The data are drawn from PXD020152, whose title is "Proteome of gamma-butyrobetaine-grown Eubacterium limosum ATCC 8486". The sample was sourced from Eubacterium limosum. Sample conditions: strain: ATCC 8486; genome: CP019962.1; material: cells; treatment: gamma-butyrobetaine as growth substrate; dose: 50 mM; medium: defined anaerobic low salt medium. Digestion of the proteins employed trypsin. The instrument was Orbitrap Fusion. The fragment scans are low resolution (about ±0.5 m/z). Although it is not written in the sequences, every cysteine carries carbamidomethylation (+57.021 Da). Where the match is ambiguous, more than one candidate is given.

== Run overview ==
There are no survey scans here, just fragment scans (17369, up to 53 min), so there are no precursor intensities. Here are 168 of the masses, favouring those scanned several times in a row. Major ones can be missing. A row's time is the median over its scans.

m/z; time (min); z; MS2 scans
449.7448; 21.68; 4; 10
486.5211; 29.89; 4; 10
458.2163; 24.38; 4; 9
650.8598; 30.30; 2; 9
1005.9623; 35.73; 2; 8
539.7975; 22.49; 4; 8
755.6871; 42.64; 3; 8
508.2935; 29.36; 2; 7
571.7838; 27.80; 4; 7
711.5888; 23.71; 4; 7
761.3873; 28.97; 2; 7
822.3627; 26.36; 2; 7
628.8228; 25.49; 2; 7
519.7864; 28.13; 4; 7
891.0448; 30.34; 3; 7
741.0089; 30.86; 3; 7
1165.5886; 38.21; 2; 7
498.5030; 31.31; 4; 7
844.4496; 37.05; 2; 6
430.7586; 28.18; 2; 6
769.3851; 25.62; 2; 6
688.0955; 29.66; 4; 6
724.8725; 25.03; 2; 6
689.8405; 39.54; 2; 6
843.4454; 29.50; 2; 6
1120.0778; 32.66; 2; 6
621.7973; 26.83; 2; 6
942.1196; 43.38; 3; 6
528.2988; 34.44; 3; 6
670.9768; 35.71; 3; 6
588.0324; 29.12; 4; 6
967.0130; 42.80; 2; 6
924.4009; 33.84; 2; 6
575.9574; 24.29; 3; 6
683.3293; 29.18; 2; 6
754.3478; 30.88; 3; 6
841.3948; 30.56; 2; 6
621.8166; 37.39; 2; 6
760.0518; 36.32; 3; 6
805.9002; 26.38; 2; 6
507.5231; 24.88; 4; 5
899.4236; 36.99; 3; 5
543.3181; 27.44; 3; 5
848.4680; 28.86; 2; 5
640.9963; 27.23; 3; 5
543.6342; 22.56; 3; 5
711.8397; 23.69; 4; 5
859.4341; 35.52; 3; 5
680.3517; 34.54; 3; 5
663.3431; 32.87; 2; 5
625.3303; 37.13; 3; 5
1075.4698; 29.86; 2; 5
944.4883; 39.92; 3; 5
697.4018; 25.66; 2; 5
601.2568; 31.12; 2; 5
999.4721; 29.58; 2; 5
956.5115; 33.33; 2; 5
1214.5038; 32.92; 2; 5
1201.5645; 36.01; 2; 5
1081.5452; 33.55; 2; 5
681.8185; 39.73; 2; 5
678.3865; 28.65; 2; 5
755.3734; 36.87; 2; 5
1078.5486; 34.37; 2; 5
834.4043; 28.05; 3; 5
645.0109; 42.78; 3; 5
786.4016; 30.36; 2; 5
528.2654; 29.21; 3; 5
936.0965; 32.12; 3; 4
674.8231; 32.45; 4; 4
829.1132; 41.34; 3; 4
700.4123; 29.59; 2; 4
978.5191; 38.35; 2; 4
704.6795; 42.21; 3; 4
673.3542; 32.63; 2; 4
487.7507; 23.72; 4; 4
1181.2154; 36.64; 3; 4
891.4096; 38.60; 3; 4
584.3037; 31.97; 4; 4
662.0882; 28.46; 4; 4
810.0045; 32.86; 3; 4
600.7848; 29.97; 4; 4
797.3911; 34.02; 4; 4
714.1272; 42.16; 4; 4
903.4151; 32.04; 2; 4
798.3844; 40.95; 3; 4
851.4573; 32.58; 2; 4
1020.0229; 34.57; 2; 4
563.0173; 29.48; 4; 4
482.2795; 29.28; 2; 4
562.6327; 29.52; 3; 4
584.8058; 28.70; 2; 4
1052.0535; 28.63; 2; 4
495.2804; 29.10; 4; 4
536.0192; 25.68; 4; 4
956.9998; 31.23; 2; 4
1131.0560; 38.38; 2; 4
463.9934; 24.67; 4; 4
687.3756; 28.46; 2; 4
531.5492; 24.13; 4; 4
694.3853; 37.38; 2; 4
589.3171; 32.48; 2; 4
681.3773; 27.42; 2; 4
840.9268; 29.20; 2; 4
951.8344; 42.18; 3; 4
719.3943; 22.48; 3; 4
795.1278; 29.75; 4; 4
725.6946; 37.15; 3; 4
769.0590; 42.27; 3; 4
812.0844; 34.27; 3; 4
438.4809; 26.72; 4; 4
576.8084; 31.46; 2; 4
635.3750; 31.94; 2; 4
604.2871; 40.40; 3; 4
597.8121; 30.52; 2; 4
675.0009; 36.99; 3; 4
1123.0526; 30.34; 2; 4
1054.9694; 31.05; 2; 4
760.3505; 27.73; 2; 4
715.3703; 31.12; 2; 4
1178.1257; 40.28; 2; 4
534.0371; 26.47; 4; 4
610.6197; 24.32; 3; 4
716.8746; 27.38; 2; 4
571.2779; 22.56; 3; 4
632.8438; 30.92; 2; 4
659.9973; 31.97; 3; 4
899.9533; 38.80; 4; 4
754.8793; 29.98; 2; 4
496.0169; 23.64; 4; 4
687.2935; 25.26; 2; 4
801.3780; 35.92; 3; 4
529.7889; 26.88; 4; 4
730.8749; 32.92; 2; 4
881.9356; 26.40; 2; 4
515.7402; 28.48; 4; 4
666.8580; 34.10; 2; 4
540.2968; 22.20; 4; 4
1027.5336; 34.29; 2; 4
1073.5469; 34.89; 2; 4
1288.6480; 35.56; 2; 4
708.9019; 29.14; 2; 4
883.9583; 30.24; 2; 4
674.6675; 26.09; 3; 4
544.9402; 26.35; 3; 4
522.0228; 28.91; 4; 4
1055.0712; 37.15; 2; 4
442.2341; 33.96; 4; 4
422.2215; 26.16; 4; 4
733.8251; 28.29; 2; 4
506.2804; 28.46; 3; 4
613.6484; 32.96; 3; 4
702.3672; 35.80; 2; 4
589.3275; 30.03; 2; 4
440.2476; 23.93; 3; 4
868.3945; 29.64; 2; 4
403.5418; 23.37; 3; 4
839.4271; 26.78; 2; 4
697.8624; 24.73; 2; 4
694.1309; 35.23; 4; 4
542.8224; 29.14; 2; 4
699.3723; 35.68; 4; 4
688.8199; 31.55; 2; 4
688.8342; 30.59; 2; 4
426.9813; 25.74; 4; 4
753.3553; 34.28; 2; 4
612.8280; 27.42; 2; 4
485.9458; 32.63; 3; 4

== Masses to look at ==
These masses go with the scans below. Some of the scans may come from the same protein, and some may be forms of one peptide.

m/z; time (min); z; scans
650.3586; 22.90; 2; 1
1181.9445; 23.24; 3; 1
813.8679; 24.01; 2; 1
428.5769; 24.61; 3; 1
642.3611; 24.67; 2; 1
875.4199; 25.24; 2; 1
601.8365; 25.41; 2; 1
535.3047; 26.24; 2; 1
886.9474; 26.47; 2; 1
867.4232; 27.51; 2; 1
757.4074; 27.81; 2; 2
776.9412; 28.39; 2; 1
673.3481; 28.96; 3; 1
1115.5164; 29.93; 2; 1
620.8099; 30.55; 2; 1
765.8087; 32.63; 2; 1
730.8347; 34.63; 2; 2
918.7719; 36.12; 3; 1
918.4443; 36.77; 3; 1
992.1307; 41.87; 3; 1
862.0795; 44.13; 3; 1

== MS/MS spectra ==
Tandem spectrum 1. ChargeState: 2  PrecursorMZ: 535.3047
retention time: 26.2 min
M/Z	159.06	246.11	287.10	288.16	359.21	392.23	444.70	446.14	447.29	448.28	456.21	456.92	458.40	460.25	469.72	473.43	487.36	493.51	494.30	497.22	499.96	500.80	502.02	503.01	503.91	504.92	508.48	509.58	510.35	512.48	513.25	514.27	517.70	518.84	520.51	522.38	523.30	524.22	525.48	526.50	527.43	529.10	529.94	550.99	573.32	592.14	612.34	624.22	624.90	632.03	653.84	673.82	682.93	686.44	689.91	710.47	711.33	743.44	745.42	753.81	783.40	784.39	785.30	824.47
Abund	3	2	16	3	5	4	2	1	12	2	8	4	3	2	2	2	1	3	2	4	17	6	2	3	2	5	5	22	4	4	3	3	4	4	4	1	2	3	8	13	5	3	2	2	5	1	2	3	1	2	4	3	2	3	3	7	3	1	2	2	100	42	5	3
Fragment ions: 246.11: y2, 359.21: y3, 458.40: y4, 573.32: y5, 686.44: y6, 783.40: y7, 159.06: b2, 287.10: b3, 497.22: b5, 612.34: b6, 824.47: b8, 447.29: y8-18^2+, 526.50: p-18^2+, 784.39: y7 13C
Match: TGQPIDVIAR (very strong)
Protein: ATP-dependent Clp protease proteolytic subunit (clpP, A0AAC9QTI1)

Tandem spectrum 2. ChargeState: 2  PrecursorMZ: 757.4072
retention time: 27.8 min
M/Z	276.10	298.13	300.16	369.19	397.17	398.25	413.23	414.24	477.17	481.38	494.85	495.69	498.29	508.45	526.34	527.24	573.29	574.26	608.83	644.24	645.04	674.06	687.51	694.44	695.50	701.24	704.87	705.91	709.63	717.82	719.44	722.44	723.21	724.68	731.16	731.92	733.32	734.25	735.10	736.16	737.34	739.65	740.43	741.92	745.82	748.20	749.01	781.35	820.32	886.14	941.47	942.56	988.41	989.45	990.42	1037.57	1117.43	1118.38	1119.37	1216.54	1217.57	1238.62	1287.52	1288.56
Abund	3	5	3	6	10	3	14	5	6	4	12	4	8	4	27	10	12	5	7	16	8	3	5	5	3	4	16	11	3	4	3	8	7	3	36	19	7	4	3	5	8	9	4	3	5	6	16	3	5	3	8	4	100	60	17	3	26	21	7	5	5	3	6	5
Fragment ions: 276.10: y2, 573.29: y5, 733.32: y6, 820.32: y7, 988.41: y9, 494.85: y9^2+, 1117.43: y10, 1216.54: y11, 608.83: y11^2+, 1287.52: y12, 644.24: y12^2+, 298.13: b3, 397.17: b4, 526.34: b5, 694.44: b7, 781.35: b8, 941.47: b9, 1238.62: b12, 369.19: a4, 498.29: a5, 398.25: b4 13C, 527.24: b5 13C, 574.26: y5 13C, 734.25: y6 13C, 942.56: b9 13C, 989.45: y9 13C, 1118.38: y10 13C, 1288.56: y12 13C
Match: IIAVEPASCPSLTR (very strong)
Protein: tryptophan synthase (PTZ04_05210, A0ABT5UL52)

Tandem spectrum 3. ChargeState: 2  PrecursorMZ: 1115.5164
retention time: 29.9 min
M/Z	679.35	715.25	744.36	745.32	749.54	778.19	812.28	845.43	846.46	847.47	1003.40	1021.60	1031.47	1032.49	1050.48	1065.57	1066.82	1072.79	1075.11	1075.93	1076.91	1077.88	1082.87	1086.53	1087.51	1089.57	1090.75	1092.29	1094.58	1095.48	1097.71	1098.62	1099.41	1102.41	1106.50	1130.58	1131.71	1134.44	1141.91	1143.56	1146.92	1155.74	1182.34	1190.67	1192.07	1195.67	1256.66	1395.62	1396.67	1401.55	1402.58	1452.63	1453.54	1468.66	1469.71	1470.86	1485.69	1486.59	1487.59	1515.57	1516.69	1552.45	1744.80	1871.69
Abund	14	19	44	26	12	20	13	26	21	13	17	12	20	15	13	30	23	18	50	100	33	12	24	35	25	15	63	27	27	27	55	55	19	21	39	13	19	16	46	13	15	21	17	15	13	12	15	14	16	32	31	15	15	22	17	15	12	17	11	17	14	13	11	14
Fragment ions: 744.36: y6, 845.43: y7, 1031.47: y8, 1401.55: y12, 1515.57: y13, 1744.80: y15, 715.25: b7, 1486.59: b14, 812.28: b8-17, 1468.66: b14-18, 1106.50: p-18^2+, 745.32: y6 13C, 1032.49: y8 13C, 1402.58: y12 13C, 1487.59: b14 13C, 1516.69: y13 13C
Match: VTGVETQNPDGTWTPLDEDR (strong)
Protein: Trifunctional nucleotide phosphoesterase protein YfkN (B2M23_00405, A0AAC9QR14)

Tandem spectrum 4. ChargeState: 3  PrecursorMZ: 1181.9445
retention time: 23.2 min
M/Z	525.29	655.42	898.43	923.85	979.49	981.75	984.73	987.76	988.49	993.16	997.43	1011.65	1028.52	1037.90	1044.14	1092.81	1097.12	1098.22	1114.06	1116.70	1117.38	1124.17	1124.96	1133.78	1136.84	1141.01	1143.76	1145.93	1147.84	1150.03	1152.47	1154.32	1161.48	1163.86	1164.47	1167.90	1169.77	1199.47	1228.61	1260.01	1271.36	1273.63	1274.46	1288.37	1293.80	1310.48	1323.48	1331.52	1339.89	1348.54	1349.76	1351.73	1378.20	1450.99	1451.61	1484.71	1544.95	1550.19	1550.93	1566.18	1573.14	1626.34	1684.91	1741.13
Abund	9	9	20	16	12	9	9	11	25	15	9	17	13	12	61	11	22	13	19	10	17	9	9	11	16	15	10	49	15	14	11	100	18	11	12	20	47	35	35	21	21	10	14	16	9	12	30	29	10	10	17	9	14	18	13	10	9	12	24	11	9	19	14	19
Fragment ions: 655.42: y5, 1349.76: y11, 1450.99: y12, 1273.63: b12, 1097.12: b20^2+, 1145.93: b21^2+, 1323.48: b24^2+, 997.43: y17^2+ or b18^2+
Match: EYAIVNVGELNAFEENTVVTPELLLEYGFIR picked at isotope +2 (weak)
Protein: Large ribosomal subunit protein uL15 (rplO, A0A0U3FTW8), if the peptide is right

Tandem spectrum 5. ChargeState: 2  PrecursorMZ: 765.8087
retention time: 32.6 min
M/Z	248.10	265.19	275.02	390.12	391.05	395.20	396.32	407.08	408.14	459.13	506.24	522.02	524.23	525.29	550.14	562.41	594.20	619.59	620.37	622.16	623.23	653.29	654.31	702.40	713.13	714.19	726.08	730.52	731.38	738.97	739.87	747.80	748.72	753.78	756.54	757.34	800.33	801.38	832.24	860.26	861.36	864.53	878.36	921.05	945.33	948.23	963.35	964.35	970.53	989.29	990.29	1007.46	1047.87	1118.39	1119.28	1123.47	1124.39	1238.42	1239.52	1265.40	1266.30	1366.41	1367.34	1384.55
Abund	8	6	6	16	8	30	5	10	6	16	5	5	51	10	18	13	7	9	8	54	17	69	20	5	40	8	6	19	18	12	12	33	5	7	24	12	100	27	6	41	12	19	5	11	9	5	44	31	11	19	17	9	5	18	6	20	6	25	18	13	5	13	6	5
Fragment ions: 248.10: y2, 395.20: y3, 524.23: y4, 653.29: y5, 800.33: y6, 963.35: y7, 1123.47: y8, 562.41: y8^2+, 1238.42: y9, 408.14: b3, 878.36: b6, 1007.46: b7, 506.24: y4-18, 945.33: y7-18, 275.02: b2-18, 390.12: b3-18, 550.14: b4-18, 713.13: b5-18, 860.26: b6-18, 989.29: b7-18, 1118.39: b8-18, 1265.40: b9-18, 1366.41: b10-18, 265.19: a2, 396.32: y3 13C, 525.29: y4 13C, 654.31: y5 13C, 714.19: b5-18 13C, 801.38: y6 13C, 861.36: b6-18 13C, 964.35: y7 13C, 1119.28: b8-18 13C, 1124.39: y8 13C, 1239.52: y9 13C, 1266.30: b9-18 13C, 1367.34: b10-18 13C
Match: EYDCYFEEFTK (very strong)
Protein: Uncharacterized protein (B2M23_11400, A0AAC9QV54)

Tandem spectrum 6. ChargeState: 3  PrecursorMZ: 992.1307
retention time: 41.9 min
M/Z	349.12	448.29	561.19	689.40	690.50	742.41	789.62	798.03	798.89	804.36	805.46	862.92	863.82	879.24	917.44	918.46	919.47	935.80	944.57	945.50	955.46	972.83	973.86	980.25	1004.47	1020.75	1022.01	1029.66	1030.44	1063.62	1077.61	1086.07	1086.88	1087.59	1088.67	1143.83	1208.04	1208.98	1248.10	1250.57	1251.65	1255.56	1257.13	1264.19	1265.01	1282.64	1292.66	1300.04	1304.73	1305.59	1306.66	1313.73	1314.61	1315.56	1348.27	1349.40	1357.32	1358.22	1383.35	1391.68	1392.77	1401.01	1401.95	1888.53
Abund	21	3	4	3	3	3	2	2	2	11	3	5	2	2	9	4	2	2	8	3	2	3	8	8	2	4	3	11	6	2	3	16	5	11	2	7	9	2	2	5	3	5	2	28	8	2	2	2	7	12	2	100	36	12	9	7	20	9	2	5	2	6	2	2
Fragment ions: 349.12: y3, 448.29: y4, 561.19: y5, 689.40: y6, 804.36: y7, 917.44: y8, 1087.59: y10, 1250.57: y11, 862.92: b15^2+, 944.57: b16^2+, 972.83: b17^2+, 1029.66: b18^2+, 1086.07: b19^2+, 1264.19: b22^2+, 1313.73: b23^2+, 1357.32: b24^2+, 1304.73: b23-18^2+, 1348.27: b24-18^2+, 1391.68: b25-18^2+, 805.46: y7 13C, 918.46: y8 13C, 1088.67: y10 13C, 1251.65: y11 13C
Match: DTDRDNFMSAEEALEYGLIDQIVSSR (very strong)
Protein: ATP-dependent Clp protease proteolytic subunit (clpP, A0AAC9QTI1)

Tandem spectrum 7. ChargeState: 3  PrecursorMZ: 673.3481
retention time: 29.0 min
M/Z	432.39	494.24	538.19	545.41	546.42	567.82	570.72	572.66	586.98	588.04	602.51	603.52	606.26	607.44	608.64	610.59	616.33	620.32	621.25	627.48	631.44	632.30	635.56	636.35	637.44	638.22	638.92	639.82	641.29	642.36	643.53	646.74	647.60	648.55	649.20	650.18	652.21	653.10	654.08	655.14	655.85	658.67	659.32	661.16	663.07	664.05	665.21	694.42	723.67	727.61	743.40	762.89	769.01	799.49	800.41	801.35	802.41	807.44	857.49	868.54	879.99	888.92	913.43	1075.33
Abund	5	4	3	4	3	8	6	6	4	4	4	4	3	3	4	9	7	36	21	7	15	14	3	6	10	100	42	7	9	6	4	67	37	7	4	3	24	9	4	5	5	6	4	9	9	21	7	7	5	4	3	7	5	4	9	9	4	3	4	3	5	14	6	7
Fragment ions: 494.24: y4, 694.42: y6, 807.44: y7, 646.74: y11^2+, 888.92: y15^2+, 663.07: b11^2+, 637.44: y11-18^2+
Match: LKEINEHFEALEAIM[+15.9949]SK (strong)
Protein: Uncharacterized protein (B2M23_14905, A0AAC9W3J8)

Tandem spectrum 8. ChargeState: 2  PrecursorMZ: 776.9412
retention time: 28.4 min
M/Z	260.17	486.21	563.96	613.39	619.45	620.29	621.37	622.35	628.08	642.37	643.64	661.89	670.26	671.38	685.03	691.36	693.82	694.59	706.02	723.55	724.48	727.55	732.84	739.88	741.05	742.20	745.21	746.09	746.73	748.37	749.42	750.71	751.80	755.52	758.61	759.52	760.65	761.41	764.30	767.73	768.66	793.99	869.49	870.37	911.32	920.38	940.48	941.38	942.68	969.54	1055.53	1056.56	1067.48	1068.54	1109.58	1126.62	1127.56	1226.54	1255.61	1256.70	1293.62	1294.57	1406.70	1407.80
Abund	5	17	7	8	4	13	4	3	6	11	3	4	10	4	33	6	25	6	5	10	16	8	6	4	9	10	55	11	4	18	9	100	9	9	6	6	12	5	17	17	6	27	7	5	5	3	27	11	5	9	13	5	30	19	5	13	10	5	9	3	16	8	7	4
Fragment ions: 260.17: y2, 486.21: y4, 642.37: y5, 755.52: y6, 869.49: y7, 940.48: y8, 1055.53: y9, 1126.62: y10, 563.96: y10^2+, 1255.61: y11, 685.03: y12^2+, 613.39: b6, 911.32: b9, 1067.48: b10, 1293.62: b12, 1406.70: b13, 1109.58: y10-17, 767.73: p-18^2+, 870.37: y7 13C, 941.38: y8 13C, 1056.56: y9 13C, 1068.54: b10 13C, 1127.56: y10 13C, 1256.70: y11 13C, 1294.57: b12 13C, 1407.80: b13 13C
Match: ALLEADANLRPELK (very strong)
Protein: Small ribosomal subunit protein uS9 (rpsI, A0AAC9W2T3)

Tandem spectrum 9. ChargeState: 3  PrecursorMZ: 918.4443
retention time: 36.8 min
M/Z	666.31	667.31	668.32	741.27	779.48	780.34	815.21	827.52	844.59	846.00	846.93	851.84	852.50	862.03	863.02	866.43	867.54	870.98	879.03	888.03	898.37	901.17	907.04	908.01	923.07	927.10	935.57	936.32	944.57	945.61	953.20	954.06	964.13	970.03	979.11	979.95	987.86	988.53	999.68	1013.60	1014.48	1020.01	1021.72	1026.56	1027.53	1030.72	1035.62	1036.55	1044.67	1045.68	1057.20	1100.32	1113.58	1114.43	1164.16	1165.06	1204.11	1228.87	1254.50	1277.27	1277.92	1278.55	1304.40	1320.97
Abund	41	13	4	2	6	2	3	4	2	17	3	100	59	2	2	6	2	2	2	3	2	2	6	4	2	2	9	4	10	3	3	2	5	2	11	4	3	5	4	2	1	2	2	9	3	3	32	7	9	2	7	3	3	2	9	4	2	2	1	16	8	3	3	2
Fragment ions: 666.31: y5, 779.48: y6, 866.43: y7, 964.13: y16^2+, 999.68: y17^2+, 1057.20: y18^2+, 1113.58: y19^2+, 1164.16: y20^2+, 1277.27: y22^2+, 851.84: y22^3+, 870.98: b16^2+, 944.57: b17^2+, 1044.67: b19^2+, 846.00: y22-18^3+, 935.57: b17-18^2+, 979.11: b18-18^2+, 1035.62: b19-18^2+, 1026.56: a10, 667.31: y5 13C, 780.34: y6 13C, 867.54: y7 13C
Match: LSPETLDALNAFHDESFSIPYCVK (very strong)
Protein: Uncharacterized protein (B2M23_14905, A0AAC9W3J8)

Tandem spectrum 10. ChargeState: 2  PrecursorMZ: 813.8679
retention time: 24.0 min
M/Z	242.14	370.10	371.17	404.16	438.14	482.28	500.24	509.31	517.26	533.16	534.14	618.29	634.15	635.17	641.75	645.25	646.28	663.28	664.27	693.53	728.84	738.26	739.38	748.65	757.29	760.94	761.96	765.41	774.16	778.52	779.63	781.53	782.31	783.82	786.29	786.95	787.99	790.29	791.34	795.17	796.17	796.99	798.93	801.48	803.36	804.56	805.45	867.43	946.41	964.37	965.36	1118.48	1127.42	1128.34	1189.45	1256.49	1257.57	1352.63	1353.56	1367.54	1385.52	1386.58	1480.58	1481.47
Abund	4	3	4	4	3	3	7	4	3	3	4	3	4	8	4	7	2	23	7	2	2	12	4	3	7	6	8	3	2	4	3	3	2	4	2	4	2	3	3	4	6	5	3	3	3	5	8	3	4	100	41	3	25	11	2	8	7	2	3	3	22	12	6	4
Fragment ions: 438.14: y3, 509.31: y4, 738.26: y7, 867.43: y8, 964.37: y9, 1127.42: y10, 1256.49: y11, 1385.52: y12, 757.29: y13^2+, 242.14: b2, 371.17: b3, 500.24: b4, 663.28: b5, 1118.48: b10, 1189.45: b11, 1352.63: b12, 1480.58: b13, 1367.54: y12-18, 482.28: b4-18, 645.25: b5-18, 635.17: a5, 739.38: y7 13C, 965.36: y9 13C, 1128.34: y10 13C, 1257.57: y11 13C, 1386.58: y12 13C, 1481.47: b13 13C
Match: LQEEYPEGGDAYQK (very strong)
Protein: a variant or close relative of Uncharacterized protein (B2M23_11400, A0AAC9QV54)

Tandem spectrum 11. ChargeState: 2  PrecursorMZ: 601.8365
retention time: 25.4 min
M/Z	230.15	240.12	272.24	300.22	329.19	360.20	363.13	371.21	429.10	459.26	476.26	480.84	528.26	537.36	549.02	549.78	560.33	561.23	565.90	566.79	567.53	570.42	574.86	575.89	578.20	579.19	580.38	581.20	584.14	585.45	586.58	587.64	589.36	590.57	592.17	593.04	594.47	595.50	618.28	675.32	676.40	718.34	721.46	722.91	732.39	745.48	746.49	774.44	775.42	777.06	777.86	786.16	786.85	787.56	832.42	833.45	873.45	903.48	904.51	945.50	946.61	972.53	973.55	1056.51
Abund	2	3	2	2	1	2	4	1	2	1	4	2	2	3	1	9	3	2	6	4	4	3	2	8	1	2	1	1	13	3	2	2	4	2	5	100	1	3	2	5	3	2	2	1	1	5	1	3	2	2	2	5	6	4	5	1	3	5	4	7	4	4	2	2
Fragment ions: 363.13: y3, 476.26: y4, 589.36: y5, 718.34: y6, 832.42: y7, 945.50: y8, 537.36: y9^2+, 1056.51: b9, 240.12: b2-18, 230.15: a2, 593.04: p-18^2+, 833.45: y7 13C, 946.61: y8 13C
Match: EKLNEILSEK (very strong)
Protein: ATP-dependent Clp protease proteolytic subunit (clpP, A0AAC9QTI1)

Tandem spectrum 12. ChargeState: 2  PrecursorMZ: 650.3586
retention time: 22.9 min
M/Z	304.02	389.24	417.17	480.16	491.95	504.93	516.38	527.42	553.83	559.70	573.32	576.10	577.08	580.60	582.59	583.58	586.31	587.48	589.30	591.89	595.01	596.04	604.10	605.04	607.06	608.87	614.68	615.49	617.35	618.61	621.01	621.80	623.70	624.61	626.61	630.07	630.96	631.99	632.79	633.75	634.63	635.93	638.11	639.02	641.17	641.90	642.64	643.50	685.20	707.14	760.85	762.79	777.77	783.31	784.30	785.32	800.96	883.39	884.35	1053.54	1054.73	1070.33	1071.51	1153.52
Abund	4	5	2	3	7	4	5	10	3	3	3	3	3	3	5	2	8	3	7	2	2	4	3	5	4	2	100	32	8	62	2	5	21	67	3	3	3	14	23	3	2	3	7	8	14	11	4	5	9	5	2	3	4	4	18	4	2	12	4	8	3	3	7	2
Fragment ions: 586.31: y5, 685.20: y6, 784.30: y7, 883.39: y8, 1053.54: y10, 527.42: y10^2+, 304.02: b3, 417.17: b4, 516.38: b5, 1153.52: b11, 783.31: b8-18, 389.24: a4, 641.17: p-18^2+, 587.48: y5 13C, 785.32: y7 13C, 884.35: y8 13C, 1054.73: y10 13C
Match: M[+15.9949]VGIVVVSHSQK (very strong)
Protein: phosphoenolpyruvate--glycerone phosphotransferase (dhaM, A0A0U3FW06)

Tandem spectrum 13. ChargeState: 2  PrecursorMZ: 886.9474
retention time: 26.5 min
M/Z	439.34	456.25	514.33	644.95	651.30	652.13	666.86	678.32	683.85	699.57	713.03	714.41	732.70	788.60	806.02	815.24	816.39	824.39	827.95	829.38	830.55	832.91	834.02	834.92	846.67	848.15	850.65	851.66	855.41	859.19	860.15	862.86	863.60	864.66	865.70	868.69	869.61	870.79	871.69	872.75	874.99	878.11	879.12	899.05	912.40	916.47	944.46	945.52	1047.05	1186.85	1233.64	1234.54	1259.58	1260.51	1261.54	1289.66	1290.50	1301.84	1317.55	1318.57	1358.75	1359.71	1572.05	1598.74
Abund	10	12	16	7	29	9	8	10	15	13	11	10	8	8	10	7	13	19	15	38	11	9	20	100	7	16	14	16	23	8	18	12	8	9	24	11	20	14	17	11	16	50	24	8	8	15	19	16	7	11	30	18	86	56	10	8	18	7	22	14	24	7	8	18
Fragment ions: 456.25: y4, 829.38: y8, 1259.58: y12, 514.33: b6, 815.24: b9, 944.46: b10, 1317.55: b14, 1598.74: b17, 651.30: b8-17, 916.47: a10, 878.11: p-18^2+, 652.13: b8-17 13C, 830.55: y8 13C, 1260.51: y12 13C, 1318.57: b14 13C
Match: SGGGVRPGFEGGQMPLAR (strong)
Protein: Large ribosomal subunit protein uL15 (rplO, A0A0U3FTW8)

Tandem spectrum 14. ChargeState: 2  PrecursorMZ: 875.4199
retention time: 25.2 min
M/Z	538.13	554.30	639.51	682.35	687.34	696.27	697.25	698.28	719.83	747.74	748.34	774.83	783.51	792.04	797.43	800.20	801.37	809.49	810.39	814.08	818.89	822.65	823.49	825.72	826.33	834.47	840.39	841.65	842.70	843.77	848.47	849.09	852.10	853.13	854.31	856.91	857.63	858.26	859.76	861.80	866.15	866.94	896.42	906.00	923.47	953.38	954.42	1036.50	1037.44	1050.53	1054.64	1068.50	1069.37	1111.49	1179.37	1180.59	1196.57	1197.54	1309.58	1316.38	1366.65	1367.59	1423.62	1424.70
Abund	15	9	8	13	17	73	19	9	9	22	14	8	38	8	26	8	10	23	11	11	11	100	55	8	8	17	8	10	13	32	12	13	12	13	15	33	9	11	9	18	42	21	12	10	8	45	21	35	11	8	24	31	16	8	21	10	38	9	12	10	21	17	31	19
Fragment ions: 538.13: y4, 696.27: y6, 809.49: y7, 896.42: y8, 953.38: y9, 1068.50: y10, 1196.57: y11, 1309.58: y12, 1366.65: y13, 1423.62: y14, 783.51: y16^2+, 818.89: y17^2+, 554.30: b7, 682.35: b8, 797.43: b9, 1054.64: b12, 1111.49: b13, 1050.53: y10-18, 923.47: b11-18, 1036.50: b12-18, 826.33: a10, 866.15: p-18^2+, 697.25: y6 13C, 810.39: y7 13C, 954.42: y9 13C, 1037.44: b12-18 13C, 1069.37: y10 13C, 1197.54: y11 13C, 1367.59: y13 13C, 1424.70: y14 13C
Match: IAAAGGLQDGSIGTDM[+15.9949]EK (very strong)
Protein: phosphoenolpyruvate--glycerone phosphotransferase (dhaM, A0A0U3FW06)

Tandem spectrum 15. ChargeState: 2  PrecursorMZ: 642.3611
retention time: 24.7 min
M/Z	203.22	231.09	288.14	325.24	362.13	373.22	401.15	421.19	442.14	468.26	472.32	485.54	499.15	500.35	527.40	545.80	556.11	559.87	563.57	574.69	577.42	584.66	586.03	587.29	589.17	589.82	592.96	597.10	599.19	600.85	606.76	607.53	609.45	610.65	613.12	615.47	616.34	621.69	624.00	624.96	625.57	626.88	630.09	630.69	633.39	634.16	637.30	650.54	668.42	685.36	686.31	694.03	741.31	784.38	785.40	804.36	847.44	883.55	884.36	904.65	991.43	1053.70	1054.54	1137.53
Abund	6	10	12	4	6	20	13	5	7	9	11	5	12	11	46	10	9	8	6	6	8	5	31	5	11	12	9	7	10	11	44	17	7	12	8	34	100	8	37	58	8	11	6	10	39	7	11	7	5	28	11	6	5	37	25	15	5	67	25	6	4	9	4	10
Compared with scan 12, this peptide measures about 16.00 Da lighter. Shared peaks include scan 12's y5, y6, y7, y8, y10 and y10^2+. Shifted by that mass: scan 12's b3 to 288.14, b4 to 401.15, b11 to 1137.53.
Fragment ions: 362.13: y3, 499.15: y4, 586.03: y5, 685.36: y6, 784.38: y7, 883.55: y8, 442.14: y8^2+, 1053.70: y10, 527.40: y10^2+, 231.09: b2, 288.14: b3, 401.15: b4, 599.19: b6, 1137.53: b11, 668.42: y6-17, 904.65: b9-18, 991.43: b10-18, 203.22: a2, 373.22: a4, 472.32: a5, 633.39: p-18^2+, 686.31: y6 13C, 884.36: y8 13C, 1054.54: y10 13C
Match: MVGIVVVSHSQK (very strong)
Protein: phosphoenolpyruvate--glycerone phosphotransferase (dhaM, A0A0U3FW06)

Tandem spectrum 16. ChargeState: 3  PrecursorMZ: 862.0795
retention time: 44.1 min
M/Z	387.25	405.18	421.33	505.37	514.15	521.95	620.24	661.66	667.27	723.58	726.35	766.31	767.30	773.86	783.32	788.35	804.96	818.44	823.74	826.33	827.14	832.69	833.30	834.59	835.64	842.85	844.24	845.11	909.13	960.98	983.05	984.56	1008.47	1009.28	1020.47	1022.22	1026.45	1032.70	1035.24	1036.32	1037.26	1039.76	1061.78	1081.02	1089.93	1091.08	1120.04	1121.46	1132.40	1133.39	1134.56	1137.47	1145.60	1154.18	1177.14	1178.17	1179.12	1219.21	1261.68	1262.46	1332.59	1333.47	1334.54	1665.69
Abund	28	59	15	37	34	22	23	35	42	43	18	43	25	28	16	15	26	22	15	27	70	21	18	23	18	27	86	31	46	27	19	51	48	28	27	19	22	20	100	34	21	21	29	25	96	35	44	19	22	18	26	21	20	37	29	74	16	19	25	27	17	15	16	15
Fragment ions: no ion series assigned
Match: none found

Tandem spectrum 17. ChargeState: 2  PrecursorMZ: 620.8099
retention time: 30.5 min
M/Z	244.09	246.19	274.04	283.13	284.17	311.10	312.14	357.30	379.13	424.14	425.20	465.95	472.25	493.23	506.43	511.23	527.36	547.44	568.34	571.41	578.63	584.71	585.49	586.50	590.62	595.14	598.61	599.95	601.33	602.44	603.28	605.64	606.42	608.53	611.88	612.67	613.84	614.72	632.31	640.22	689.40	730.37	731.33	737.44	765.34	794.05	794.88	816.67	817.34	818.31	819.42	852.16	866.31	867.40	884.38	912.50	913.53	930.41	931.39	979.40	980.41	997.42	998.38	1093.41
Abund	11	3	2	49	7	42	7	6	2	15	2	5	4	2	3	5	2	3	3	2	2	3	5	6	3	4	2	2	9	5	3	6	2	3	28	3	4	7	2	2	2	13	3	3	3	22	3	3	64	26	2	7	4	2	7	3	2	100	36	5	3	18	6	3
Fragment ions: 244.09: y2, 357.30: y3, 472.25: y4, 601.33: y5, 730.37: y6, 817.34: y7, 930.41: y8, 1093.41: y9, 311.10: b2, 424.14: b3, 511.23: b4, 640.22: b5, 884.38: b7, 997.42: b8, 912.50: y8-18, 493.23: b4-18, 866.31: b7-18, 979.40: b8-18, 283.13: a2, 611.88: p-18^2+, 425.20: b3 13C, 731.33: y6 13C, 818.31: y7 13C, 867.40: b7-18 13C, 913.53: y8-18 13C, 931.39: y8 13C, 980.41: b8-18 13C, 998.38: b8 13C
Match: FYLSEEDLPK (very strong)
Protein: tryptophan synthase (PTZ04_05210, A0ABT5UL52)

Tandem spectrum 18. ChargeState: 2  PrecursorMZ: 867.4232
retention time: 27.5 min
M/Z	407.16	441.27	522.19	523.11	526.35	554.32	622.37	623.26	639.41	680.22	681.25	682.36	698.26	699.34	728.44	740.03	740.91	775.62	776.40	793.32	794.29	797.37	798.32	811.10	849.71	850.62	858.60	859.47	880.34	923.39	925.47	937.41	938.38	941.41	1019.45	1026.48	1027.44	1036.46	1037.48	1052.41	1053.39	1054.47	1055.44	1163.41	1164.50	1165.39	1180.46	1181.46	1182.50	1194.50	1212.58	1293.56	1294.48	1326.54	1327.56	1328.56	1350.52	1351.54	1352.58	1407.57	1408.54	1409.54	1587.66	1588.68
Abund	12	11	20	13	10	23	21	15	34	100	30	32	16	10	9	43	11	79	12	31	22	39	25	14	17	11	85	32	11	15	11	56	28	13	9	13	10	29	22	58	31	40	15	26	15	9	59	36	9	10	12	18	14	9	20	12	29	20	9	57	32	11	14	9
Compared with scan 14, the neutral mass is about 15.99 Da lighter. The peaks in common include scan 14's b7, b8, b9 and b12. Shifted by that mass: that scan's y4 to 522.19, y6 to 680.22, y7 to 793.32, y8 to 880.34, y9 to 937.41.
Fragment ions: 407.16: y3, 522.19: y4, 623.26: y5, 680.22: y6, 793.32: y7, 880.34: y8, 937.41: y9, 1052.41: y10, 1180.46: y11, 1293.56: y12, 1350.52: y13, 1407.57: y14, 740.03: y15^2+, 775.62: y16^2+, 811.10: y17^2+, 441.27: b6, 554.32: b7, 682.36: b8, 797.37: b9, 941.41: b11, 1054.47: b12, 1212.58: b14, 1327.56: b15, 1587.66: b17, 1163.41: y11-17, 923.39: b11-18, 1036.46: b12-18, 1194.50: b14-18, 526.35: a7, 1026.48: a12, 858.60: p-18^2+, 681.25: y6 13C, 798.32: b9 13C, 938.38: y9 13C, 1053.39: y10 13C, 1055.44: b12 13C, 1164.50: y11-17 13C, 1181.46: y11 13C, 1294.48: y12 13C, 1328.56: b15 13C, 1351.54: y13 13C, 1408.54: y14 13C, 1588.68: b17 13C
Match: IAAAGGLQDGSIGTDMEK (very strong)
Protein: phosphoenolpyruvate--glycerone phosphotransferase (dhaM, A0A0U3FW06)

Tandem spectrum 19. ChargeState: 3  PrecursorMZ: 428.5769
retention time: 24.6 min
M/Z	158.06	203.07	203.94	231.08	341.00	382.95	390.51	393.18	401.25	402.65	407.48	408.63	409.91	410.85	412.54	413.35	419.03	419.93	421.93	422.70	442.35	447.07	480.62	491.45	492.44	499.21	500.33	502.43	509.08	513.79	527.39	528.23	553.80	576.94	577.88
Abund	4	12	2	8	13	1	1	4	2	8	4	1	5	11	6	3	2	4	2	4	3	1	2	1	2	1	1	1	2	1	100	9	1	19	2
The same neutral mass as scan 15, at another charge and at about the same time. The peaks in common include that scan's b2, y8^2+ and y10^2+.
Fragment ions: 442.35: y8^2+, 527.39: y10^2+, 576.94: y11^2+, 231.08: b2, 341.00: b7-18^2+, 203.07: a2, 422.70: p-18^3+
Match: MVGIVVVSHSQK (strong)
Protein: phosphoenolpyruvate--glycerone phosphotransferase (dhaM, A0A0U3FW06)

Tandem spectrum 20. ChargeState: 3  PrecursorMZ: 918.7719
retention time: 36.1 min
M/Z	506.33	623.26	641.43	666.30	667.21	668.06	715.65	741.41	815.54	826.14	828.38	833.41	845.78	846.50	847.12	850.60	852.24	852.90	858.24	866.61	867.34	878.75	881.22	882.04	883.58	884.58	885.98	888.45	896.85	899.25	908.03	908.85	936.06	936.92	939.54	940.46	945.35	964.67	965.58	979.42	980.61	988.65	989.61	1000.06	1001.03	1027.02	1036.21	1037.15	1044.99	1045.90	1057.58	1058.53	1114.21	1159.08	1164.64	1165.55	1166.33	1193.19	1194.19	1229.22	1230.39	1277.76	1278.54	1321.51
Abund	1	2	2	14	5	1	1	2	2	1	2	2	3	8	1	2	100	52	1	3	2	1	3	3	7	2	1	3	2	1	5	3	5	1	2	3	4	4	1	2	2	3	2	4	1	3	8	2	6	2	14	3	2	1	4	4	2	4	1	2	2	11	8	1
Against scan 9, the neutral mass is about 0.98 Da heavier. The peaks in common include that scan's b19^2+, y5, y7, y17^2+, y18^2+, y20^2+, y22^2+ and y22^3+.
Fragment ions: 666.30: y5, 866.61: y7, 908.03: y15^2+, 964.67: y16^2+, 1000.06: y17^2+, 1057.58: y18^2+, 1114.21: y19^2+, 1164.64: y20^2+, 1277.76: y22^2+, 852.24: y22^3+, 940.46: b9, 988.65: b18^2+, 1044.99: b19^2+, 1036.21: b19-18^2+, 667.21: y5 13C
Match: LSPETLDALN[+0.9840]AFHDESFSIPYCVK (moderate)
Protein: Uncharacterized protein (B2M23_14905, A0AAC9W3J8), if the peptide is right

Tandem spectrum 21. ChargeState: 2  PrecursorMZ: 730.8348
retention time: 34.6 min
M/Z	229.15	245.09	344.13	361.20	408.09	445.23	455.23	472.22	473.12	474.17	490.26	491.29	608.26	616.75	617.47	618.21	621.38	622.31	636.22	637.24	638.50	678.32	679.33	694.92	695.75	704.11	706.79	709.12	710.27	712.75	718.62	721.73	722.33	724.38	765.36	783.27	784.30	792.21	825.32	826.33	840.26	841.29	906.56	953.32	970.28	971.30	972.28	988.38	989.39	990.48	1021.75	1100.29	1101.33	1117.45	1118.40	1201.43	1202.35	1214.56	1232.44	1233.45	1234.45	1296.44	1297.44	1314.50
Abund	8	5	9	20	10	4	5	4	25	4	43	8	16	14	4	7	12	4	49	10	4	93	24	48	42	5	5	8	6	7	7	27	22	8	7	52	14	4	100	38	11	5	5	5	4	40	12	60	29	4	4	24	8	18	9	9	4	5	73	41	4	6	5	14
Fragment ions: 361.20: y3, 490.26: y4, 621.38: y5, 678.32: y6, 825.32: y7, 988.38: y8, 1117.45: y9, 1232.44: y10, 616.75: y10^2+, 229.15: b2, 344.13: b3, 473.12: b4, 636.22: b5, 783.27: b6, 840.26: b7, 971.30: b8, 1100.29: b9, 1201.43: b10, 1314.50: b11, 472.22: y4-18, 1214.56: y10-18, 455.23: b4-18, 618.21: b5-18, 765.36: b6-18, 953.32: b8-18, 1296.44: b11-18, 445.23: a4, 721.73: p-18^2+, 474.17: b4 13C, 491.29: y4 13C, 622.31: y5 13C, 637.24: b5 13C, 679.33: y6 13C, 784.30: b6 13C, 826.33: y7 13C, 841.29: b7 13C, 972.28: b8 13C, 989.39: y8 13C, 1101.33: b9 13C, 1118.40: y9 13C, 1202.35: b10 13C, 1233.45: y10 13C, 1297.44: b11-18 13C
Match: DIDEYFGMETLK (very strong)
Protein: Small ribosomal subunit protein uS9 (rpsI, A0AAC9W2T3)

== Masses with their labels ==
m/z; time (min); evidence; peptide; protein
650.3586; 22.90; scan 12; M[+15.9949]VGIVVVSHSQK; dhaM
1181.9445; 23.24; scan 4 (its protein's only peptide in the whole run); EYAIVNVGELNAFEENTVVTPELLLEYGFIR picked at isotope +2 (only a guess); rplO, if the peptide is right (rests on one peptide)
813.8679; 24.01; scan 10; LQEEYPEGGDAYQK; a variant or close relative of Uncharacterized protein (A0AAC9QV54)
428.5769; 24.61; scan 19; MVGIVVVSHSQK; dhaM
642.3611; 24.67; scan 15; MVGIVVVSHSQK; dhaM
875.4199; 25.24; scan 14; IAAAGGLQDGSIGTDM[+15.9949]EK; dhaM
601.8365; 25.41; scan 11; EKLNEILSEK; clpP
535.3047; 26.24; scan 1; TGQPIDVIAR; clpP
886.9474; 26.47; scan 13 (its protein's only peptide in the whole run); SGGGVRPGFEGGQMPLAR; rplO (rests on one peptide)
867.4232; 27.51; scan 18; IAAAGGLQDGSIGTDMEK; dhaM
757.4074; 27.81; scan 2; IIAVEPASCPSLTR; tryptophan synthase (A0ABT5UL52)
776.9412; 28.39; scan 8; ALLEADANLRPELK; rpsI
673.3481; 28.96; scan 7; LKEINEHFEALEAIM[+15.9949]SK; Uncharacterized protein (A0AAC9W3J8)
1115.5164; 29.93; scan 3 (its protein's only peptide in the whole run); VTGVETQNPDGTWTPLDEDR; Trifunctional nucleotide phosphoesterase protein YfkN (A0AAC9QR14) (rests on one peptide)
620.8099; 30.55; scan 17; FYLSEEDLPK; tryptophan synthase (A0ABT5UL52)
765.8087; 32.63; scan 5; EYDCYFEEFTK; Uncharacterized protein (A0AAC9QV54)
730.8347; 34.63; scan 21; DIDEYFGMETLK; rpsI
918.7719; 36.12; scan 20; LSPETLDALN[+0.9840]AFHDESFSIPYCVK (uncertain); Uncharacterized protein (A0AAC9W3J8), if the peptide is right
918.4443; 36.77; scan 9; LSPETLDALNAFHDESFSIPYCVK; Uncharacterized protein (A0AAC9W3J8)
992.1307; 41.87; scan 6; DTDRDNFMSAEEALEYGLIDQIVSSR; clpP
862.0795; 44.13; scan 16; unknown; -

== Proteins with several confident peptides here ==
- Scans 1, 6 and 11: 3 peptides of ATP-dependent Clp protease proteolytic subunit (clpP, A0AAC9QTI1). These scans cover residues 150-195 of its 195 residues.
- Scans 2 and 17: 2 peptides of tryptophan synthase (PTZ04_05210, A0ABT5UL52). These scans cover residues 8-17 and 292-305 of its 459 residues.
- Scans 5 and 10: 2 peptides of Uncharacterized protein (B2M23_11400, A0AAC9QV54) or of its close relatives.
- Scans 7 and 9: 2 peptides of Uncharacterized protein (B2M23_14905, A0AAC9W3J8). These scans cover residues 11-51 of its 68 residues. Scan 20 may belong here too.
- Scans 8 and 21: 2 peptides of Small ribosomal subunit protein uS9 (rpsI, A0AAC9W2T3). These scans cover residues 34-45 and 86-99 of its 130 residues.
- Scans 12, 14, 15, 18 and 19: 2 peptides of phosphoenolpyruvate--glycerone phosphotransferase (dhaM, A0A0U3FW06). These scans cover residues 1-12 and 30-47 of its 127 residues.